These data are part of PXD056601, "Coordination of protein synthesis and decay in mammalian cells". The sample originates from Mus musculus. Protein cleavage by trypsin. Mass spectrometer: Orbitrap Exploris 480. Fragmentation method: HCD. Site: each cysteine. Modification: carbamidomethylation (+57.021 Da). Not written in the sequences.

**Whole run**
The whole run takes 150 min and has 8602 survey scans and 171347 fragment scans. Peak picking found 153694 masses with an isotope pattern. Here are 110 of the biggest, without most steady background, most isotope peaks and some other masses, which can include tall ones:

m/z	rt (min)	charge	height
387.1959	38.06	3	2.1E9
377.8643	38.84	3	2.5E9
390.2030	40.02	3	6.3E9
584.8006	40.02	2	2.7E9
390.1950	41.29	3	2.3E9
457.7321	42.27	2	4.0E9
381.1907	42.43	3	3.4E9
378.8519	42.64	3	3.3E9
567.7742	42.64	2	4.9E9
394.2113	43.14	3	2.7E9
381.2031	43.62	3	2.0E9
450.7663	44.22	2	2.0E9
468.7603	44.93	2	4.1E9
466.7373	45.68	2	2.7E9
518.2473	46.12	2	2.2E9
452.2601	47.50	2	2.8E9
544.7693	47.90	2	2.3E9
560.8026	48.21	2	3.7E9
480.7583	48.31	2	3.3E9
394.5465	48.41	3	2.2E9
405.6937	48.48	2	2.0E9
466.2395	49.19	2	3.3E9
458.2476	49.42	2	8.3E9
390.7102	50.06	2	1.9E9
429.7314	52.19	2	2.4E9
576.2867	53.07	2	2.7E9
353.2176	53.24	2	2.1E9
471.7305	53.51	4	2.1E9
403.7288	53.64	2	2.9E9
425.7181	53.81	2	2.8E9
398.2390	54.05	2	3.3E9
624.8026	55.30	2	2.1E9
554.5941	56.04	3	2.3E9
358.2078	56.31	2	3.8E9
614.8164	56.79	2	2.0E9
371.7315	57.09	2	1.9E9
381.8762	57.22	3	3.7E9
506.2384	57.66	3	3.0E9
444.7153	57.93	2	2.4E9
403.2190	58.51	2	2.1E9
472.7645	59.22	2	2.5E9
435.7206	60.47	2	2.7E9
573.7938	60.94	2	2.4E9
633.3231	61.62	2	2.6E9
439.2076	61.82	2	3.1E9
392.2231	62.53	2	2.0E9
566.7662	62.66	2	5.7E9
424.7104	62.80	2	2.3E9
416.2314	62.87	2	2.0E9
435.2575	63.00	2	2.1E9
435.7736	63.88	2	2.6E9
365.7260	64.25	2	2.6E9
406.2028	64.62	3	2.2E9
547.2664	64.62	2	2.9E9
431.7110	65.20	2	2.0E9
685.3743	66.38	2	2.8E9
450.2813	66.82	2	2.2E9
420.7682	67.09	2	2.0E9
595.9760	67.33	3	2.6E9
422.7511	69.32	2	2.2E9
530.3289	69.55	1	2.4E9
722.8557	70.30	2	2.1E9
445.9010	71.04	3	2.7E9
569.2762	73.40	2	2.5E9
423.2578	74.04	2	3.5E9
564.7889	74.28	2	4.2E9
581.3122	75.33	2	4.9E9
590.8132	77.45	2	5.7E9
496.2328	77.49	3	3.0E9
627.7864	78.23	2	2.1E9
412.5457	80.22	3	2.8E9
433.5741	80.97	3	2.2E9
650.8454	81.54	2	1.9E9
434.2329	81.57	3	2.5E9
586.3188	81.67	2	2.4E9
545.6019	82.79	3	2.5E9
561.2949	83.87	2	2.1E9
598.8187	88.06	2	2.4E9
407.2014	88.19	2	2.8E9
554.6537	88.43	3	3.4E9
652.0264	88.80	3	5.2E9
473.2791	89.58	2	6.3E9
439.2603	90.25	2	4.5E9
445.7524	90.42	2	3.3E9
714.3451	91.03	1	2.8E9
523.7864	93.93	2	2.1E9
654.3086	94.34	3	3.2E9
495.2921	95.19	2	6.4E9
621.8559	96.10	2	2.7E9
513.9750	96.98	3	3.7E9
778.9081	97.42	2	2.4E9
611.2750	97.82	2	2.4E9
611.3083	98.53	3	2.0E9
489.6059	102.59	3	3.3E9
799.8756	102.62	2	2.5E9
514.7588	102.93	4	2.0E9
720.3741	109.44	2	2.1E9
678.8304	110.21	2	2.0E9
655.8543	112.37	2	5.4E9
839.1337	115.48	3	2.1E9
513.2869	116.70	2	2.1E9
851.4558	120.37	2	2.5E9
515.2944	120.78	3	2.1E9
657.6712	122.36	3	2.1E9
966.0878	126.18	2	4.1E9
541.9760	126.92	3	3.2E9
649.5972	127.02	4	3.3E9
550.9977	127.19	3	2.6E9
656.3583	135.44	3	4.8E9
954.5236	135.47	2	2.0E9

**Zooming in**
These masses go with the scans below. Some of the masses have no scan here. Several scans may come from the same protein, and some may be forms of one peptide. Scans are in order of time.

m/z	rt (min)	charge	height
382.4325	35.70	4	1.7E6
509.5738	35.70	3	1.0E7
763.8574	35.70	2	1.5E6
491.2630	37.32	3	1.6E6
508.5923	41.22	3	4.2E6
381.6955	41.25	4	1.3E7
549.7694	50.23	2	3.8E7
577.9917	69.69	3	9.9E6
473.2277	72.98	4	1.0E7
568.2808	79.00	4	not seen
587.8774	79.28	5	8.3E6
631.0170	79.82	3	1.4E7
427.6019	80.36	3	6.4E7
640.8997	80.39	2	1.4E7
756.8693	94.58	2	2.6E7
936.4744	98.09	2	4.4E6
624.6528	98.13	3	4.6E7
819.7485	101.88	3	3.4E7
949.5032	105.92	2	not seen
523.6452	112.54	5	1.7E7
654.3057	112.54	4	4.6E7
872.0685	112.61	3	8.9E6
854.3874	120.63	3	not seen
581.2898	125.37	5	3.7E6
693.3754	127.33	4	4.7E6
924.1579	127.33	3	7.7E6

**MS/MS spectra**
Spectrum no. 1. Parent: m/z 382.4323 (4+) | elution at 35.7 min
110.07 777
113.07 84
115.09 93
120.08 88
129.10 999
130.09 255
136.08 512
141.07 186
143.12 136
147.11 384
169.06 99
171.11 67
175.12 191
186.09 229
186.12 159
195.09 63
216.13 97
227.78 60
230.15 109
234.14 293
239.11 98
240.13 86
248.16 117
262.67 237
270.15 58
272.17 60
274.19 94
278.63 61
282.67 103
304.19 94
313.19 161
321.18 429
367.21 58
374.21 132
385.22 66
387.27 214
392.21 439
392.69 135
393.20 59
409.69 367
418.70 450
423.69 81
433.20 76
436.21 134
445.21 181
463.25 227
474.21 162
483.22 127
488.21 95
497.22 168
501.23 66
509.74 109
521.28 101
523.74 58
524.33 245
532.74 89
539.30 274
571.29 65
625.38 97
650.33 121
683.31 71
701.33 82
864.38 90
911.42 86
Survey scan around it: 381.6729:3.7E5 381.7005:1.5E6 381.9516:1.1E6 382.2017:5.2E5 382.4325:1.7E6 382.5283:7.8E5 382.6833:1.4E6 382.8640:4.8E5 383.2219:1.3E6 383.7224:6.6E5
Shortlist: {"EKRDDGYEAAASSK": 0.99}
Fragment annotation: y1+ 147.11, y2+ 234.14, y3+ 321.18, y4+ 392.21, y5+ 463.25, b6+ 701.33, b7+ 864.38, b8++ 497.22, b9++ 532.74, y1-H2O+ 129.10, y1-NH3+ 130.09, y2-H2O+ 216.13, y9-H2O++ 433.20, b2-H2O+ 240.13, b6-H2O+ 683.31, b7-H2O++ 423.69, b8-H2O++ 488.21, b9-H2O++ 523.74, a2+ 230.15, Imm-Y 136.08

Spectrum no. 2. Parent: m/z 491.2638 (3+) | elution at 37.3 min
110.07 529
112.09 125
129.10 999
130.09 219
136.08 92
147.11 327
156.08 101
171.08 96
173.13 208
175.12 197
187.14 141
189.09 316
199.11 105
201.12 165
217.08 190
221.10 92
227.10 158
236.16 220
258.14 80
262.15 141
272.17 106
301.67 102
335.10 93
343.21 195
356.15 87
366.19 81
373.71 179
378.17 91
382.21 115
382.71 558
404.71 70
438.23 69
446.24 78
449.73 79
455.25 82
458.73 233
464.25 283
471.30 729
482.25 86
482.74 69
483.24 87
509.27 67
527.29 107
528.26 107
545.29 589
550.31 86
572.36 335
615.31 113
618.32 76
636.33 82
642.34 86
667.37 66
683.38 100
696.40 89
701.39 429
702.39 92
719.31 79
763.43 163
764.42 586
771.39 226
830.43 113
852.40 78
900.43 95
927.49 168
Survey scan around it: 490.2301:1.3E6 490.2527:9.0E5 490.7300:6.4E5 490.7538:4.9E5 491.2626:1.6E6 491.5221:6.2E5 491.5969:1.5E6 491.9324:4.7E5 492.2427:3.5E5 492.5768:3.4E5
Shortlist: {"KTVTDPEETPARK": 0.99}
Fragment annotation: y1+ 147.11, y4+ 471.30, y4++ 236.16, y5+ 572.36, y6+ 701.39, y7+ 830.43, y8+ 927.49, y8++ 464.25, b5+ 545.29, b6+ 642.34, b7+ 771.39, b8+ 900.43, y1-H2O+ 129.10, y1-NH3+ 130.09, y6-H2O+ 683.38, y8-H2O++ 455.25, b5-H2O+ 527.29, internal PEE 356.15, Imm-R-NH3 112.09

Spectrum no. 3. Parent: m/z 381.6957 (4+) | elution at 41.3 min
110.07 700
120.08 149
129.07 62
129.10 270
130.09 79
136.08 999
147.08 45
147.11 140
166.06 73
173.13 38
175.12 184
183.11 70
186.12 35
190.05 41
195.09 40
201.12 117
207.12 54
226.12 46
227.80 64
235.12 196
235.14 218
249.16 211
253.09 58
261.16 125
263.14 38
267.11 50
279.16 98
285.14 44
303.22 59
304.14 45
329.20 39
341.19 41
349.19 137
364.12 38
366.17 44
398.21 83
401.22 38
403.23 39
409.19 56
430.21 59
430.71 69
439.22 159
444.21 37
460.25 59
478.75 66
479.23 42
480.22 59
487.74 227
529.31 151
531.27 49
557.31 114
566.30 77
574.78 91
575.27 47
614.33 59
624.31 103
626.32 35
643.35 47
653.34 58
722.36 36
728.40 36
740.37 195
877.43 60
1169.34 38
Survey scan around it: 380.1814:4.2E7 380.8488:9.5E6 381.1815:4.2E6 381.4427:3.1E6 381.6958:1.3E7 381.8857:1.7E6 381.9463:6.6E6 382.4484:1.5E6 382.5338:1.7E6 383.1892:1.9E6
Shortlist: {"VYISSPHSSPAHNK": 0.99}
Fragment annotation: y1+ 147.11, y2+ 261.16, y3+ 398.21, y5+ 566.30, y6+ 653.34, y7+ 740.37, y8+ 877.43, y8++ 439.22, y9++ 487.74, y10++ 531.27, y11++ 574.78, b2+ 263.14, y1-H2O+ 129.10, y1-NH3+ 130.09, y7-H2O+ 722.36, y8-H2O++ 430.21, y8-NH3++ 430.71, y9-H2O++ 478.75, y9-NH3++ 479.23, a2+ 235.14, internal IS-CO 173.13, internal IS-H2O 183.11, internal IS 201.12, internal PH-CO 207.12, internal PH 235.12, internal SSPH 409.19, Imm-H 110.07, Imm-Y 136.08

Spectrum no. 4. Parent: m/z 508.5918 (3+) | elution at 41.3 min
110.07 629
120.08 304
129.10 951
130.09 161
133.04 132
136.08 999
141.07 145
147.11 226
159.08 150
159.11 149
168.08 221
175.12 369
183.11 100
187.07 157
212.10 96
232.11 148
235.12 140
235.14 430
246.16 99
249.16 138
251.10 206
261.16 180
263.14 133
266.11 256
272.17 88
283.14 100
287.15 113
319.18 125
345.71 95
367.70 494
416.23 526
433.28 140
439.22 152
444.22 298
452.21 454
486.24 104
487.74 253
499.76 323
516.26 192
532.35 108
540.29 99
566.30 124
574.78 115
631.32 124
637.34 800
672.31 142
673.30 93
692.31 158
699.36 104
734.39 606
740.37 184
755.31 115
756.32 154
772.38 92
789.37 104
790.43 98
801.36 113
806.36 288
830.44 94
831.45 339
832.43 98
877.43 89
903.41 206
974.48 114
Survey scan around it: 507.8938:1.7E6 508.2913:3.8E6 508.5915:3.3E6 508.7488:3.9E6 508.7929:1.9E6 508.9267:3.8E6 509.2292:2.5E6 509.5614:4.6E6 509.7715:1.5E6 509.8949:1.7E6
The same neutral mass as scan 3, in a different charge state and at about the same time. The peaks in common include that scan's y1+, y2+, y5+, y7+, y8+, y8++, y9++ and y11++.
Shortlist: {"VYISSPHSSPAHNK": 0.99}
Fragment annotation: y1+ 147.11, y2+ 261.16, y5+ 566.30, y7+ 740.37, y8+ 877.43, y8++ 439.22, y9+ 974.48, y9++ 487.74, y11++ 574.78, y12++ 631.32, b2+ 263.14, y1-H2O+ 129.10, y1-NH3+ 130.09, a2+ 235.14, Imm-H 110.07, Imm-Y 136.08

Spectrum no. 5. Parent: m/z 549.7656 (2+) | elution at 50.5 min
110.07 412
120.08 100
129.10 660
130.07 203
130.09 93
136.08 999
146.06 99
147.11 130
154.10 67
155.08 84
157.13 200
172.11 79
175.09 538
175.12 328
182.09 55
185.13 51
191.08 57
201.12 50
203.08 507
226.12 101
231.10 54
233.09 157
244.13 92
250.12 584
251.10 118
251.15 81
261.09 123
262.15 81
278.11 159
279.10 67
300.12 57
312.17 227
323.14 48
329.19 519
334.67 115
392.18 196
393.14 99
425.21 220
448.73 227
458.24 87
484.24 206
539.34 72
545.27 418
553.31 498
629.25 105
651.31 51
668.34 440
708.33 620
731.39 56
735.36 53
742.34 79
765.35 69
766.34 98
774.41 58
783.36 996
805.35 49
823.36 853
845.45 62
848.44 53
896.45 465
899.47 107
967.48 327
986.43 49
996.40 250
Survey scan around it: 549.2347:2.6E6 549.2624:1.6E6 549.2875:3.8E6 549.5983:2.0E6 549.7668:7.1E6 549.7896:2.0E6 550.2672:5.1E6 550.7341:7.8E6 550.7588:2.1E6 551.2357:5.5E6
Shortlist: {"MAIDDKYSR": 0.99}
Fragment annotation: y1+ 175.12, y2+ 262.15, y3+ 425.21, y4+ 553.31, y5+ 668.34, y5++ 334.67, y6+ 783.36, y6++ 392.18, y7+ 896.45, y7++ 448.73, y8+ 967.48, y8++ 484.24, b2+ 203.08, y5-NH3+ 651.31, y6-H2O+ 765.35, y6-NH3+ 766.34, a2+ 175.09, internal AI-CO 157.13, internal AI 185.13, internal YS-H2O 233.09, internal DK 244.13, internal YS 251.10, Imm-Y 136.08
Probably co-isolated: NYDYSEPGR (2+), giving b2+ 278.11, y3+ 329.19, b3+ 393.14, y4+ 458.24, y5+ 545.27, y6+ 708.33, y7+ 823.36, y8+ 986.43

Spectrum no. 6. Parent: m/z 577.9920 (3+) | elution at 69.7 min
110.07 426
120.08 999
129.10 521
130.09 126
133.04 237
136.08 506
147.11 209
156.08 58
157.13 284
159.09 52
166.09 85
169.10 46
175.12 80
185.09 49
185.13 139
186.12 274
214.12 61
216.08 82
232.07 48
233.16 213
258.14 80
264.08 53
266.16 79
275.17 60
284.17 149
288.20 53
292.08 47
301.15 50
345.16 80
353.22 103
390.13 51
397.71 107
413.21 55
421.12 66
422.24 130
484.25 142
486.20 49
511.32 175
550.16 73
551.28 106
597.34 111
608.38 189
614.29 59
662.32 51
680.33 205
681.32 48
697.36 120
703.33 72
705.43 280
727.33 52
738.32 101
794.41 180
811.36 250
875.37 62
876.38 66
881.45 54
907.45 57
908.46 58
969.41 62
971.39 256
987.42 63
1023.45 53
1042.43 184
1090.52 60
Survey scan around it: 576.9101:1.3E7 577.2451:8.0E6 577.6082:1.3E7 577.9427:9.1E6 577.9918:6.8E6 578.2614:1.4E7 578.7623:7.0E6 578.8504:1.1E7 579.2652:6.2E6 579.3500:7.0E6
Shortlist: {"NVGKDPLTTTPPPPVAK": 0.90}
Fragment annotation: y1+ 147.11, y5+ 511.32, y6+ 608.38, y7+ 705.43, y7++ 353.22, b2+ 214.12, y1-H2O+ 129.10, y1-NH3+ 130.09, a2+ 186.12
Probably co-isolated: LACMEEFQK (2+), giving b2+ 185.13, y2+ 275.17, b3+ 345.16, y3+ 422.24, y4+ 551.28, y5+ 680.33, y6+ 811.36, y8+ 1042.43

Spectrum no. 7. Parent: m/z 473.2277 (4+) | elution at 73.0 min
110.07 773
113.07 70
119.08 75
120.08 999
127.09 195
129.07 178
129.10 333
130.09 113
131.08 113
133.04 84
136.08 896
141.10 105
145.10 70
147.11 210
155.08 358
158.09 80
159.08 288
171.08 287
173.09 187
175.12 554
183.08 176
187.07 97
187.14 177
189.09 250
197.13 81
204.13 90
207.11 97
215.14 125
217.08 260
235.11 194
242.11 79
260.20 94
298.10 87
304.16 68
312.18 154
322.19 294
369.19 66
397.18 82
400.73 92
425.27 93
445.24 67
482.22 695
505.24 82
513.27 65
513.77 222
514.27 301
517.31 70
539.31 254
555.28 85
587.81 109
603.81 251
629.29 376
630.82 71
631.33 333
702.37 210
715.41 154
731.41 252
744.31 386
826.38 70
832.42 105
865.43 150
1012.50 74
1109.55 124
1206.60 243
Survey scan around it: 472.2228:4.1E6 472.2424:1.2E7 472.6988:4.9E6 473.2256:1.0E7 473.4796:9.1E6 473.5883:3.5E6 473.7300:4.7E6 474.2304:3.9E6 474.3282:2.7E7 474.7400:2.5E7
Shortlist: {"TDASTAHPPFYYNIHR": 0.99}
Fragment annotation: y1+ 175.12, y2+ 312.18, y3+ 425.27, y4+ 539.31, y5+ 702.37, y6+ 865.43, y7+ 1012.50, y8+ 1109.55, y8++ 555.28, y9+ 1206.60, y9++ 603.81, b2+ 217.08, y1-NH3+ 158.09, a2+ 189.09, internal AS-CO 131.08, internal TA-CO 145.10, internal TA-H2O 155.08, internal AS 159.08, internal TA 173.09, internal DA 187.07, internal STAH 397.18, internal PPFY 505.24, Imm-H 110.07, Imm-F 120.08, Imm-Y 136.08

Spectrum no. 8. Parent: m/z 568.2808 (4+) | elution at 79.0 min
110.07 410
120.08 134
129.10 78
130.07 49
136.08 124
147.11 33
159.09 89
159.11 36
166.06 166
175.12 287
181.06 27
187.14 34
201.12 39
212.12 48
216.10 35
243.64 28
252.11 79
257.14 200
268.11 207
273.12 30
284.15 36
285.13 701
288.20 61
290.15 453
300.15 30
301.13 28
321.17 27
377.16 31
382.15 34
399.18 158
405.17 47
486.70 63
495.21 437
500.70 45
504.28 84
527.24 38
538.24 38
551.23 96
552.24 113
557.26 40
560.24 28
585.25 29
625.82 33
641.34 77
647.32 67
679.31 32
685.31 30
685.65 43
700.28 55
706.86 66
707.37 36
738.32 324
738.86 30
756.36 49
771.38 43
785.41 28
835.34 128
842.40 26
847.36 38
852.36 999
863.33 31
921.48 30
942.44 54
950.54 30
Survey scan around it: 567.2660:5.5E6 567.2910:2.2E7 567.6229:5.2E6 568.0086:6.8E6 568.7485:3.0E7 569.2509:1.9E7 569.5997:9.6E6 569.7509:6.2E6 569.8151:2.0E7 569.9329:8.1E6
Shortlist: unassigned
A peptide near this m/z would explain some peaks: FHNWFDDR (2+), giving y1+ 175.12, b2+ 285.13, y2+ 290.15, b3+ 399.18, y3+ 405.17, y4+ 552.24, y5+ 738.32, b6+ 847.36, y6+ 852.36

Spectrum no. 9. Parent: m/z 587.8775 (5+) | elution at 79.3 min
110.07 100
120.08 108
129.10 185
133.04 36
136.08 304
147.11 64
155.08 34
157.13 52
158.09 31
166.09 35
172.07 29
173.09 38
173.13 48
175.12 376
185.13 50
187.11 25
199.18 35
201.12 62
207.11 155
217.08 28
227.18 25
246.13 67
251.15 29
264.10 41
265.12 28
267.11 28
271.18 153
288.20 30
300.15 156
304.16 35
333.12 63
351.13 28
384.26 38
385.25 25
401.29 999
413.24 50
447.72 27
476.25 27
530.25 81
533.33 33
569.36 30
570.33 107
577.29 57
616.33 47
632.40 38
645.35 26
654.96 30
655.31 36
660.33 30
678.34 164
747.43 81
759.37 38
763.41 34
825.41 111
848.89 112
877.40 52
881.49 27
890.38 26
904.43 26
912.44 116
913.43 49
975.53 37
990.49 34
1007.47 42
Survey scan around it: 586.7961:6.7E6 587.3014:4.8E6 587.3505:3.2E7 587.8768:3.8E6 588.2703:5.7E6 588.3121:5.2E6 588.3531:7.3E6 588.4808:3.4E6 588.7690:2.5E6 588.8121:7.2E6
Shortlist: {"NGDVCISILHEPGEDKYGYEKPEER picked at isotope +1": 0.85}
Fragment annotation: y1+ 175.12, y2+ 304.16, y4+ 530.25, y8+ 1007.47, y14++ 848.89, y16+++ 654.96, y19+++ 759.37, b2+ 172.07, y1-NH3+ 158.09, Imm-H 110.07, Imm-C(cam) 133.04, Imm-Y 136.08

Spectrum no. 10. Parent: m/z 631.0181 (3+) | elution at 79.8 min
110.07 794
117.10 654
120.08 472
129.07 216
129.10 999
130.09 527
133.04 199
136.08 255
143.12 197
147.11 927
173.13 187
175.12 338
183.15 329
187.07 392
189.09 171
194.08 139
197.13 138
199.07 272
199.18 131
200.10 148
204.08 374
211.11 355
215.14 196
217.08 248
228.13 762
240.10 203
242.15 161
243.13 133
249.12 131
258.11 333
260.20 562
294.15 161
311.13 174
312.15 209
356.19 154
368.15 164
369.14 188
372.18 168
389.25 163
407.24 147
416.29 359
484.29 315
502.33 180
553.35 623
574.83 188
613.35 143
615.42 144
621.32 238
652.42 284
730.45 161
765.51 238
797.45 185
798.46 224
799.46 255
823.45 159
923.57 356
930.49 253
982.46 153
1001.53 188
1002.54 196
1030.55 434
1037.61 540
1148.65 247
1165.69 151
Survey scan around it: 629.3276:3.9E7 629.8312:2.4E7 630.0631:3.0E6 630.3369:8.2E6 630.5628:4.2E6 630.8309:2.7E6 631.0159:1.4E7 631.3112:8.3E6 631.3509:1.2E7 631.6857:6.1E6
Shortlist: {"VQQAGELQNGTLVHGVLK": 0.99}
Fragment annotation: y1+ 147.11, y2+ 260.20, y4+ 416.29, y5+ 553.35, y6+ 652.42, y7+ 765.51, y9+ 923.57, y10+ 1037.61, b2+ 228.13, b3+ 356.19, y1-H2O+ 129.10, y1-NH3+ 130.09, y11-NH3+ 1148.65, y11-NH3++ 574.83, y16-H2O++ 823.45, b2-NH3+ 211.11, internal AGE-H2O 240.10, internal AGE 258.11, internal VHG 294.15, internal LVHG 407.24, Imm-H 110.07
Probably co-isolated: CAGNEDIITLR (2+), giving y1+ 175.12, y3+ 389.25, y4+ 502.33, y5+ 615.42, y9+ 1030.55

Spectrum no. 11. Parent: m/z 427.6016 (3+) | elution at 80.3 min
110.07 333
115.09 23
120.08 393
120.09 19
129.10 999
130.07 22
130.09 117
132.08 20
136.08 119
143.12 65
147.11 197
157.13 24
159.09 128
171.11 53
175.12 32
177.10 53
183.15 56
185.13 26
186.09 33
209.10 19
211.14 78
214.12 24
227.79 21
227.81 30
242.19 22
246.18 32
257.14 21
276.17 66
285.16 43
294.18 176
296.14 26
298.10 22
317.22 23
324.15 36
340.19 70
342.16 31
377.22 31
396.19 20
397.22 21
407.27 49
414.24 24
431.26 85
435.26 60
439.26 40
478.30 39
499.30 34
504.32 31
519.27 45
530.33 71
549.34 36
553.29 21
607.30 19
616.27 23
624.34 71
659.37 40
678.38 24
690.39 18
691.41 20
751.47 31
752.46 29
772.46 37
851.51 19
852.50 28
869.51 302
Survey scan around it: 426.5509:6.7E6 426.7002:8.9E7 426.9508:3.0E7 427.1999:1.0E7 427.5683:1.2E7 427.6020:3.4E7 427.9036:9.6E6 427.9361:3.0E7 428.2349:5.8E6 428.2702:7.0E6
Shortlist: {"LGLKPLEVNAVK": 0.99}
Fragment annotation: y1+ 147.11, y2+ 246.18, y3+ 317.22, y4+ 431.26, y5+ 530.33, y6+ 659.37, y7+ 772.46, y8+ 869.51, y8++ 435.26, y9++ 499.30, b2+ 171.11, b7+ 751.47, y1-H2O+ 129.10, y1-NH3+ 130.09, y4-NH3+ 414.24, y8-H2O+ 851.51, a2+ 143.12, internal VNA 285.16, internal PLE 340.19, internal PLEV 439.26, internal PLEVNA 624.34
Probably co-isolated: GFHCESSAHWPIFK (4+), giving y2+ 294.18, b3+ 342.16, y3+ 407.27, y4+ 504.32, y5+ 690.39

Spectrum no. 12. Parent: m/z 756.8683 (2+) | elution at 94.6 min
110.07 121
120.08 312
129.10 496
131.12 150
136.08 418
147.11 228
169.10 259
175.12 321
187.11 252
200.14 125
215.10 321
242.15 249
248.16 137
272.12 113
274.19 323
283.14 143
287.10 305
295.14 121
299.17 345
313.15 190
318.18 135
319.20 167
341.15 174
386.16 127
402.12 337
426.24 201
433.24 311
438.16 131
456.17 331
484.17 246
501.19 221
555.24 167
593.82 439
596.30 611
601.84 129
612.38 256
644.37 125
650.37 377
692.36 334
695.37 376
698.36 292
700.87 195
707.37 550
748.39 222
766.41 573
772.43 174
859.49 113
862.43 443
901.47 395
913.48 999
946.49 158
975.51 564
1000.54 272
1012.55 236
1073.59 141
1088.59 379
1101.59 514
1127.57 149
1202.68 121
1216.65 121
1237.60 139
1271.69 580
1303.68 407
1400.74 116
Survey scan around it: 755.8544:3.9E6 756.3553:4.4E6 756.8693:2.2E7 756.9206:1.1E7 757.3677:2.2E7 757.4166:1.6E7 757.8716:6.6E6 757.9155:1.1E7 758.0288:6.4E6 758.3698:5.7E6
Shortlist: {"VDGNDVFAVYNATK": 0.99}
Fragment annotation: y1+ 147.11, y3+ 319.20, y4+ 433.24, y5+ 596.30, y6+ 695.37, y7+ 766.41, y8+ 913.48, y9+ 1012.55, y10+ 1127.57, b2+ 215.10, b3+ 272.12, b4+ 386.16, b5+ 501.19, y1-H2O+ 129.10, b5-NH3+ 484.17, a2+ 187.11, internal DGN 287.10, internal VFA 318.18, internal DGND 402.12, Imm-F 120.08, Imm-Y 136.08
Probably co-isolated: IQGLTVEQAEAVVR (2+), giving y1+ 175.12, b2+ 242.15, y2+ 274.19, b3+ 299.17, y6+ 644.37, y7+ 772.43, y8+ 901.47, y9+ 1000.54, y10+ 1101.59, y12+ 1271.69

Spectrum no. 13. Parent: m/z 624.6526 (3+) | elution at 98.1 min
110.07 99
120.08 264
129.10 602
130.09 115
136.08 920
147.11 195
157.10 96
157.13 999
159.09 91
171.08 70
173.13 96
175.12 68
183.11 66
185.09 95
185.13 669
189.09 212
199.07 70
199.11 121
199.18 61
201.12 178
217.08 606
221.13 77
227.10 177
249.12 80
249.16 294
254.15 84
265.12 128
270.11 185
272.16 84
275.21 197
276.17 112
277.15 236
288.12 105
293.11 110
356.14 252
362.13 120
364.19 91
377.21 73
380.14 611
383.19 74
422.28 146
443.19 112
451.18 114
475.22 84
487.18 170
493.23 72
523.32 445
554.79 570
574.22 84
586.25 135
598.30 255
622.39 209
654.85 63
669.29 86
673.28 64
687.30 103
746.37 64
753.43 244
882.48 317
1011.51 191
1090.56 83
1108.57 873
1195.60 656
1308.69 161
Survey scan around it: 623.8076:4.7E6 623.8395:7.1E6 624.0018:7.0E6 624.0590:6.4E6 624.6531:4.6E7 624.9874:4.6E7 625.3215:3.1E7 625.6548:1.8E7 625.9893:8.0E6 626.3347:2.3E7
Shortlist: {"LASEYLSPEEMVTFKK": 0.99}
Fragment annotation: y1+ 147.11, y2+ 275.21, y3+ 422.28, y4+ 523.32, y5+ 622.39, y6+ 753.43, y7+ 882.48, y8+ 1011.51, y9+ 1108.57, y9++ 554.79, y10+ 1195.60, y10++ 598.30, y11+ 1308.69, y11++ 654.85, b2+ 185.13, b3+ 272.16, y1-H2O+ 129.10, y1-NH3+ 130.09, y9-H2O+ 1090.56, b3-H2O+ 254.15, b4-H2O+ 383.19, b7-H2O+ 746.37, a2+ 157.13, internal SP-CO 157.10, internal LS-CO 173.13, internal LS-H2O 183.11, internal SP 185.09, internal SE-CO 189.09, internal SE-H2O 199.07, internal PE-CO 199.11, internal LS 201.12, internal SE 217.08, internal TF-CO 221.13, internal PE 227.10, internal TF 249.12, internal YL-CO 249.16, internal EY-CO 265.12, internal ASE-H2O 270.11, internal FK 276.17, internal YL 277.15, internal ASE 288.12, internal EY 293.11, internal PEE 356.14, internal SEY-H2O 362.13, internal YLS 364.19, internal SEY 380.14, internal ASEY 451.18, internal PEEM 487.18, internal SEYL 493.23, internal PEEMV 586.25, internal PEEMVT 687.30, Imm-F 120.08, Imm-Y 136.08

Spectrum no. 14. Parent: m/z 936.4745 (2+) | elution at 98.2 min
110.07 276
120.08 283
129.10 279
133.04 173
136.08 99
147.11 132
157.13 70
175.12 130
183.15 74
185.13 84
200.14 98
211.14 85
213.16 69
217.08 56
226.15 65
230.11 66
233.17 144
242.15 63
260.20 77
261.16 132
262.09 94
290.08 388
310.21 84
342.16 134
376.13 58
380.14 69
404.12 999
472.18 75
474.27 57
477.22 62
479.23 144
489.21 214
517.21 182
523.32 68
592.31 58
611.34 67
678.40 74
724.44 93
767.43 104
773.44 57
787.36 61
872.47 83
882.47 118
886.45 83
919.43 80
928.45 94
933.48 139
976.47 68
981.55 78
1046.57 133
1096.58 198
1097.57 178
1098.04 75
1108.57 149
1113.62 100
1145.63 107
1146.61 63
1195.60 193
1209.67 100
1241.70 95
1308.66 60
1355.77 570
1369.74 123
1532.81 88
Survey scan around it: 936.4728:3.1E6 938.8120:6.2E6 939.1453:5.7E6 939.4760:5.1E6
Same neutral mass as scan 13, at another charge and at about the same time. Recurring here: that scan's b2+, y1+, y4+, y7+, y9+ and y10+.
Shortlist: {"LASEYLSPEEMVTFKK": 0.90}
Fragment annotation: y1+ 147.11, y4+ 523.32, y7+ 882.47, y9+ 1108.57, y10+ 1195.60, b2+ 185.13, y1-H2O+ 129.10, a2+ 157.13, Imm-F 120.08, Imm-Y 136.08

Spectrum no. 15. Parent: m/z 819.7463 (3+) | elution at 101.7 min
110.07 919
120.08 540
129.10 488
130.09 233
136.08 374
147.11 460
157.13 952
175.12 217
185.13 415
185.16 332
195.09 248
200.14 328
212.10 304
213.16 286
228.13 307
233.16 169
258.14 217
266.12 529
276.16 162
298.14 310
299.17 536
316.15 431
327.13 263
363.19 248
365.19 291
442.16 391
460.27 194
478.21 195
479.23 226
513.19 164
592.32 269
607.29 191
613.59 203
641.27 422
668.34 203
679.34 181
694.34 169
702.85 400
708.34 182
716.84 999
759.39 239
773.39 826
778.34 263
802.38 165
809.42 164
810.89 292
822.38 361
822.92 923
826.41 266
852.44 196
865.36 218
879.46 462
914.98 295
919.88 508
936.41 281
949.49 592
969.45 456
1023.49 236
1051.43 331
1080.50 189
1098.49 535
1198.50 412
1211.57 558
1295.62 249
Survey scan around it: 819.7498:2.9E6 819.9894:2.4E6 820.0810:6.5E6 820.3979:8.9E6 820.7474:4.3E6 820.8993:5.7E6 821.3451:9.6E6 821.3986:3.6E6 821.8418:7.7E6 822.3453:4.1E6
Shortlist: {"AINISGLAHVENEEQYTQALEK": 0.90}
Fragment annotation: y1+ 147.11, y2+ 276.16, y4+ 460.27, y7+ 852.44, y18++ 1023.49, b2+ 185.13, b3+ 299.17, y1-H2O+ 129.10, y1-NH3+ 130.09, y2-H2O+ 258.14, a2+ 157.13, Imm-H 110.07, Imm-Y 136.08
Probably co-isolated: LVLGTHTSDEQNHLVIASVQLPNDDAQFDASHYDSEK (5+), giving b2+ 213.16, y3+ 363.19, y4+ 478.21, y6+ 778.34, y8+ 936.41, y9+ 1051.43, y10+ 1198.50, b12+ 1295.62

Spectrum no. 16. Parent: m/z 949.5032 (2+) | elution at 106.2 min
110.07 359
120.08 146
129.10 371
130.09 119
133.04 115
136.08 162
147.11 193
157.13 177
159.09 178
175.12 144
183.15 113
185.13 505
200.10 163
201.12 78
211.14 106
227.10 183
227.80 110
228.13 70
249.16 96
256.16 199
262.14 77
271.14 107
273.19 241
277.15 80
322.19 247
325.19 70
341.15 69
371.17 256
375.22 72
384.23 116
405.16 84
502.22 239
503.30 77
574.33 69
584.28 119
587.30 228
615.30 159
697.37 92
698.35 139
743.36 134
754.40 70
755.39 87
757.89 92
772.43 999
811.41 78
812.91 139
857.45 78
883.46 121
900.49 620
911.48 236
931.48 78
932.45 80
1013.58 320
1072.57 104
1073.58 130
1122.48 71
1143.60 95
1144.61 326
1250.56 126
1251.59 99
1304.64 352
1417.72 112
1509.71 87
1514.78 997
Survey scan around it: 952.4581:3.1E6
Shortlist: {"LAAQPLCMIQPTASGALR": 0.99}
Fragment annotation: y1+ 175.12, y5+ 503.30, y6+ 574.33, y8+ 772.43, y9+ 900.49, y10+ 1013.58, y11+ 1144.61, y12+ 1304.64, y13+ 1417.72, y14+ 1514.78, y14++ 757.89, b2+ 185.13, b3+ 256.16, b4+ 384.23, b7+ 754.40, y9-NH3+ 883.46, y15-H2O++ 812.91, a2+ 157.13, internal PL-CO 183.15, internal AQ 200.10, internal PL 211.14, internal AAQ 271.14, internal PLC 371.17, internal LCM 405.16, internal PLCM 502.22, internal PLCMI 615.30, internal PLCMIQ 743.36, Imm-C(cam) 133.04

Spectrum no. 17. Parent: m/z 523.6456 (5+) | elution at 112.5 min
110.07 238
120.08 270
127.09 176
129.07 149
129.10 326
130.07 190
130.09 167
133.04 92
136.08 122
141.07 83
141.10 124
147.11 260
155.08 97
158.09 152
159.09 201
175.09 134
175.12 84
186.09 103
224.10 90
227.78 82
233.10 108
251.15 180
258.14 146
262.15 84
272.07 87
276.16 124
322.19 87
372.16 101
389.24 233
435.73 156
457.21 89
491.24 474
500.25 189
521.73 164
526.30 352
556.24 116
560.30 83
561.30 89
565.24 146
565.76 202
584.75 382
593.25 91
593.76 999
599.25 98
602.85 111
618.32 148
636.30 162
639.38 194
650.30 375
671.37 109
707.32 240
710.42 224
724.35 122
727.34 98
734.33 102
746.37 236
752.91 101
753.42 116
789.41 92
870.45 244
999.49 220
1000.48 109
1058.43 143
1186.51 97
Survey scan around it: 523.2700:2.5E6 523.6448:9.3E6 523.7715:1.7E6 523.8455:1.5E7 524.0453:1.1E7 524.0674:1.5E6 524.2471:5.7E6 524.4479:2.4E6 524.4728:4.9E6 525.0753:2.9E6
Shortlist: {"KPDRDDWESGLNAMECALHLEK": 0.99}
Fragment annotation: y1+ 147.11, y2+ 276.16, y3+ 389.24, y4+ 526.30, y5+ 639.38, y6+ 710.42, y7+ 870.45, y7++ 435.73, y8+ 999.49, y8++ 500.25, y9++ 565.76, b6+ 727.34, b7++ 457.21, b8++ 521.73, b9++ 565.24, b10+ 1186.51, b10++ 593.76, b11++ 650.30, b12++ 707.32, y1-H2O+ 129.10, y1-NH3+ 130.09, y2-H2O+ 258.14, y8-H2O++ 491.24, b9-H2O++ 556.24, b10-H2O++ 584.75, b13-NH3++ 734.33, internal NA-CO 158.09, internal NA 186.09, internal LH 251.15, internal ALH 322.19, Imm-H 110.07, Imm-C(cam) 133.04, Imm-W 159.09

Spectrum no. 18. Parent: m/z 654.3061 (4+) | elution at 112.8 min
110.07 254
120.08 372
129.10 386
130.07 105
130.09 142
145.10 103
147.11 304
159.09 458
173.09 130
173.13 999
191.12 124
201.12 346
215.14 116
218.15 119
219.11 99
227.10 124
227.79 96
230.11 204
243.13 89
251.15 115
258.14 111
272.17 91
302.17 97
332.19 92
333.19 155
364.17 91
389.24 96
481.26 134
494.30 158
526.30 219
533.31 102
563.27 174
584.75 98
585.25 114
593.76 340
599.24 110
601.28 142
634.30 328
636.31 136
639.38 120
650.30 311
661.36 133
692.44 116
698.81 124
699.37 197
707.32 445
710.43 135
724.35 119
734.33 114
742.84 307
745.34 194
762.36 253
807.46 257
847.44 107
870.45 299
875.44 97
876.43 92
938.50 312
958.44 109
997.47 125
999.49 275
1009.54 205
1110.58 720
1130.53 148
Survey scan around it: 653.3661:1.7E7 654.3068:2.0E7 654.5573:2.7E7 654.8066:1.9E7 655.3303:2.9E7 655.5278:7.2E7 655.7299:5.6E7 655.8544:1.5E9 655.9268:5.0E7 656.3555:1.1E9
Same neutral mass as scan 17, at another charge and at about the same time. Shared peaks include scan 17's b11++, b12++, y1+, y3+, y4+, y5+, y7+ and y8+.
Shortlist: {"KPDRDDWESGLNAMECALHLEK": 0.99}
Fragment annotation: y1+ 147.11, y3+ 389.24, y4+ 526.30, y5+ 639.38, y7+ 870.45, y8+ 999.49, y9+ 1130.53, y10++ 601.28, b6++ 364.17, b10++ 593.76, b11++ 650.30, b12++ 707.32, b13++ 742.84, y1-H2O+ 129.10, y1-NH3+ 130.09, y2-H2O+ 258.14, b10-H2O++ 584.75, b10-NH3++ 585.25, b12-NH3++ 698.81, b13-NH3++ 734.33, internal PDRDD 599.24, Imm-H 110.07, Imm-W 159.09

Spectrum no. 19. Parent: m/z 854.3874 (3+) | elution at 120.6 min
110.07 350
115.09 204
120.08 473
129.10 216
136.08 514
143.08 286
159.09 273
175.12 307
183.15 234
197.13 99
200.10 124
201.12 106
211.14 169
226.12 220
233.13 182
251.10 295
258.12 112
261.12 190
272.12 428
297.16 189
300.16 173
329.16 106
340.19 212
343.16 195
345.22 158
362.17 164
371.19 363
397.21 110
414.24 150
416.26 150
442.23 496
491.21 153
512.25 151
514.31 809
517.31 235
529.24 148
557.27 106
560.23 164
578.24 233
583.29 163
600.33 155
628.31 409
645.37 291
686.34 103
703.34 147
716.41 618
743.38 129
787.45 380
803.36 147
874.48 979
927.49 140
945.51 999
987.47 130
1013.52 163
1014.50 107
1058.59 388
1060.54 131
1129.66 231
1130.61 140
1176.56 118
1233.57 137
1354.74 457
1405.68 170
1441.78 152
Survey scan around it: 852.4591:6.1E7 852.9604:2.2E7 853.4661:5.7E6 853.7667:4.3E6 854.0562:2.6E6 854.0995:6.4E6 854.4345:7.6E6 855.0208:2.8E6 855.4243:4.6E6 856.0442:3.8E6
Shortlist: {"DYPLELFMSQCYGNVNDPGKGR picked at isotope +1": 0.45, "DYPLELFMSQ[Deamidated]CYGNVNDPGKGR": 0.10}
Fragment annotation (top candidate): y1+ 175.12, y5+ 514.31, y7+ 743.38, y10+ 1013.52, y11+ 1176.56, a2+ 251.10, Imm-F 120.08, Imm-Y 136.08

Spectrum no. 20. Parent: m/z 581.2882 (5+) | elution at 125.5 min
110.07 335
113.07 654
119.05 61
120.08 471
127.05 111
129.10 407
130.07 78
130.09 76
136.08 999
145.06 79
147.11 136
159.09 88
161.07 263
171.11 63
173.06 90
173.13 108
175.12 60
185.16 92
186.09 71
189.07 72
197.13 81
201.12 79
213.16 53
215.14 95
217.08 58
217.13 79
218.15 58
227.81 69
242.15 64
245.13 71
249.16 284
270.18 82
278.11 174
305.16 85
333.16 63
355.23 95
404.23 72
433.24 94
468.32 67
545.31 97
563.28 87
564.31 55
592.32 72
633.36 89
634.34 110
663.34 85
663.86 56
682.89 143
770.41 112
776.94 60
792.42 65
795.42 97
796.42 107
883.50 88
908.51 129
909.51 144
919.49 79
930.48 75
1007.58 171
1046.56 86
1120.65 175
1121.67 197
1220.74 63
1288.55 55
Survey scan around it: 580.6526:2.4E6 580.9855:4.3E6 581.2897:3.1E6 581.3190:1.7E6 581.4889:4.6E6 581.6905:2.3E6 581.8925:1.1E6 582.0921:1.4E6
Shortlist: {"LYGDESELHFWTVAAHYLHSLSQAK": 0.90}
Fragment annotation: y1+ 147.11, y2+ 218.15, y4+ 433.24, y6+ 633.36, y7+ 770.41, y8+ 883.50, y9+ 1046.56, y10++ 592.32, y12++ 663.34, y1-H2O+ 129.10, y1-NH3+ 130.09, y2-NH3+ 201.12, a2+ 249.16, internal VAA 242.15, Imm-H 110.07, Imm-F 120.08, Imm-Y 136.08, Imm-W 159.09
Probably co-isolated: GMGGAFVLVLYDEIKK (3+), giving b2+ 189.07, y6+ 795.42, y7+ 908.51, y8+ 1007.58, y9+ 1120.65

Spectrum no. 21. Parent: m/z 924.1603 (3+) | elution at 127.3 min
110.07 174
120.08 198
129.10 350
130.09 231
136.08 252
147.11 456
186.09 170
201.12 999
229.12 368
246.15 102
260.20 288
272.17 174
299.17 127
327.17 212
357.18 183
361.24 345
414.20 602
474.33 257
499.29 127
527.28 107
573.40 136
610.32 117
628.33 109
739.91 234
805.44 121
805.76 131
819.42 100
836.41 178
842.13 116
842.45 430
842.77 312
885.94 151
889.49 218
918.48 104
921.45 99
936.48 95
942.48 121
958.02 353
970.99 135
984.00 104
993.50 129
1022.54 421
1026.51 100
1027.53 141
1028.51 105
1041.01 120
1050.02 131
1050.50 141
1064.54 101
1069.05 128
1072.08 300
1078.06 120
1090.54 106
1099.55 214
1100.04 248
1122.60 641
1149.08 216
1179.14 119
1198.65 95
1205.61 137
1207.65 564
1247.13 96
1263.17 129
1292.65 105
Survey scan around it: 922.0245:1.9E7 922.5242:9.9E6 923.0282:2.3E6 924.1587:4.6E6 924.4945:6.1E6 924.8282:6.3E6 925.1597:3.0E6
Shortlist: {"DLQGLTVEHAIDSFREGETVVLTLK": 0.99}
Fragment annotation: y1+ 147.11, y2+ 260.20, y3+ 361.24, y4+ 474.33, y5+ 573.40, y13++ 739.91, y16++ 889.49, y17++ 958.02, y18++ 1022.54, y19++ 1072.08, y20++ 1122.60, y21++ 1179.14, y22++ 1207.65, y22+++ 805.44, b2+ 229.12, b3+ 357.18, b4+ 414.20, b5+ 527.28, b6+ 628.33, b9+ 993.50, b10+ 1064.54, b12+ 1292.65, b19++ 1050.02, b20++ 1099.55, b21++ 1149.08, b22++ 1205.61, y1-H2O+ 129.10, y1-NH3+ 130.09, y22-H2O++ 1198.65, y23-NH3++ 1263.17, b6-H2O+ 610.32, b20-H2O++ 1090.54, b23-H2O++ 1247.13, a2+ 201.12, a5+ 499.29, parent-NH3+++ 918.48, internal QG 186.09, internal LQG 299.17, Imm-H 110.07, Imm-F 120.08

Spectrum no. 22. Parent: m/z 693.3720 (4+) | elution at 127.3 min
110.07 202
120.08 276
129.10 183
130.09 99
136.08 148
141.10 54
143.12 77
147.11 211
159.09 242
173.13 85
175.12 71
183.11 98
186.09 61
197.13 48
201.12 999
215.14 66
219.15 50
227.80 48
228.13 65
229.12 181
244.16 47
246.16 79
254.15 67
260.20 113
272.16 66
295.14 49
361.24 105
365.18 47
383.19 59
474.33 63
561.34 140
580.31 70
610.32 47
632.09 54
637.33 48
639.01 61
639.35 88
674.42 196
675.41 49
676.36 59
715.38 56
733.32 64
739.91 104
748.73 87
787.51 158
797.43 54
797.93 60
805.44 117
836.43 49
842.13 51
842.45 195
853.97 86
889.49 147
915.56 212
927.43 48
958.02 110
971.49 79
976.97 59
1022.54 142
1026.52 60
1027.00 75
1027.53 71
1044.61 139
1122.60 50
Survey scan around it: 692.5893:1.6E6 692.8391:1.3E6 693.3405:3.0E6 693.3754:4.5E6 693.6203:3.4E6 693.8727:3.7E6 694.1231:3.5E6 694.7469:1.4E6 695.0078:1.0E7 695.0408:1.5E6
Same neutral mass as scan 21, at another charge and at about the same time. The peaks in common include that scan's y3+, y4+, y13++, y16++, y17++, y18++, y20++ and y22+++.
Shortlist: {"DLQGLTVEHAIDSFREGETVVLTLK": 0.99}
Fragment annotation: y1+ 147.11, y2+ 260.20, y3+ 361.24, y4+ 474.33, y13++ 739.91, y14++ 797.43, y15++ 853.97, y16++ 889.49, y17++ 958.02, y17+++ 639.01, y18++ 1022.54, y20++ 1122.60, y20+++ 748.73, y22+++ 805.44, b2+ 229.12, y1-H2O+ 129.10, y1-NH3+ 130.09, b6-H2O+ 610.32, b11-H2O++ 580.31, a2+ 201.12, internal QG 186.09, internal LT-H2O 197.13, internal LT 215.14, internal GLT-H2O 254.15, internal GLT 272.16, Imm-H 110.07, Imm-F 120.08, y17+++ iso1 639.35, y14++ iso1 797.93

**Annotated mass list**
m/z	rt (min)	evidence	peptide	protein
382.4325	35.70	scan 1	EKRDDGYEAAASSK	Sart1
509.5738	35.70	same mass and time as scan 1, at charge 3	EKRDDGYEAAASSK	Sart1
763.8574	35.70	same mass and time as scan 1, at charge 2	EKRDDGYEAAASSK	Sart1
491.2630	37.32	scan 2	KTVTDPEETPARK	Sde2
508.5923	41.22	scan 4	VYISSPHSSPAHNK	Wdr11
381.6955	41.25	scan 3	VYISSPHSSPAHNK	Wdr11
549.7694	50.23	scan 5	MAIDDKYSR	Sart1
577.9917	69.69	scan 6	NVGKDPLTTTPPPPVAK	Asap2
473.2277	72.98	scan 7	TDASTAHPPFYYNIHR	Trmt1l
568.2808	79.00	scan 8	unknown	-
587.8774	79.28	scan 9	NGDVCISILHEPGEDKYGYEKPEER picked at isotope +1	Ube2g1
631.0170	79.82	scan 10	VQQAGELQNGTLVHGVLK	Rtkn
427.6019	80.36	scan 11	LGLKPLEVNAVK	Sart1
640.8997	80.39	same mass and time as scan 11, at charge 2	LGLKPLEVNAVK	Sart1
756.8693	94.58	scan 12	VDGNDVFAVYNATK	Bckdha
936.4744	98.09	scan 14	LASEYLSPEEMVTFKK	Sart1
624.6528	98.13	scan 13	LASEYLSPEEMVTFKK	Sart1
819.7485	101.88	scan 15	AINISGLAHVENEEQYTQALEK	Asap2
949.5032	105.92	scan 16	LAAQPLCMIQPTASGALR	Rtkn
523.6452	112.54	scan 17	KPDRDDWESGLNAMECALHLEK	Fth1
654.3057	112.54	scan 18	KPDRDDWESGLNAMECALHLEK	Fth1
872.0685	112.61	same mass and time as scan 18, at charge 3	KPDRDDWESGLNAMECALHLEK	Fth1
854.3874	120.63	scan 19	DYPLELFMSQCYGNVNDPGKGR picked at isotope +1 (only a guess)	Bckdha, if the peptide is right
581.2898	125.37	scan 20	LYGDESELHFWTVAAHYLHSLSQAK	Wdr11
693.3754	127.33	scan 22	DLQGLTVEHAIDSFREGETVVLTLK	Sart1
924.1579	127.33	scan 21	DLQGLTVEHAIDSFREGETVVLTLK	Sart1

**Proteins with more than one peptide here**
- Scans 1, 5, 11, 13, 14, 21 and 22: 5 peptides of U4/U6.U5 tri-snRNP-associated protein 1 (Sart1, Q9Z315). These scans cover residues 96-109, 130-141, 253-277, 386-401 and 685-693 of its 806 residues.
- Scans 3, 4 and 20: 2 peptides of WD repeat-containing protein 11 (Wdr11, Q8K1X1). These scans cover residues 201-214 and 918-942 of its 1223 residues.
- Scans 6 and 15: 2 peptides of Arf-GAP with SH3 domain, ANK repeat and PH domain-containing protein 2 (Asap2, Q7SIG6). These scans cover residues 60-81 and 794-810 of its 958 residues.
- Scans 10 and 16: 2 peptides of Rhotekin (Rtkn, Q8C6B2). These scans cover residues 300-335 of its 564 residues.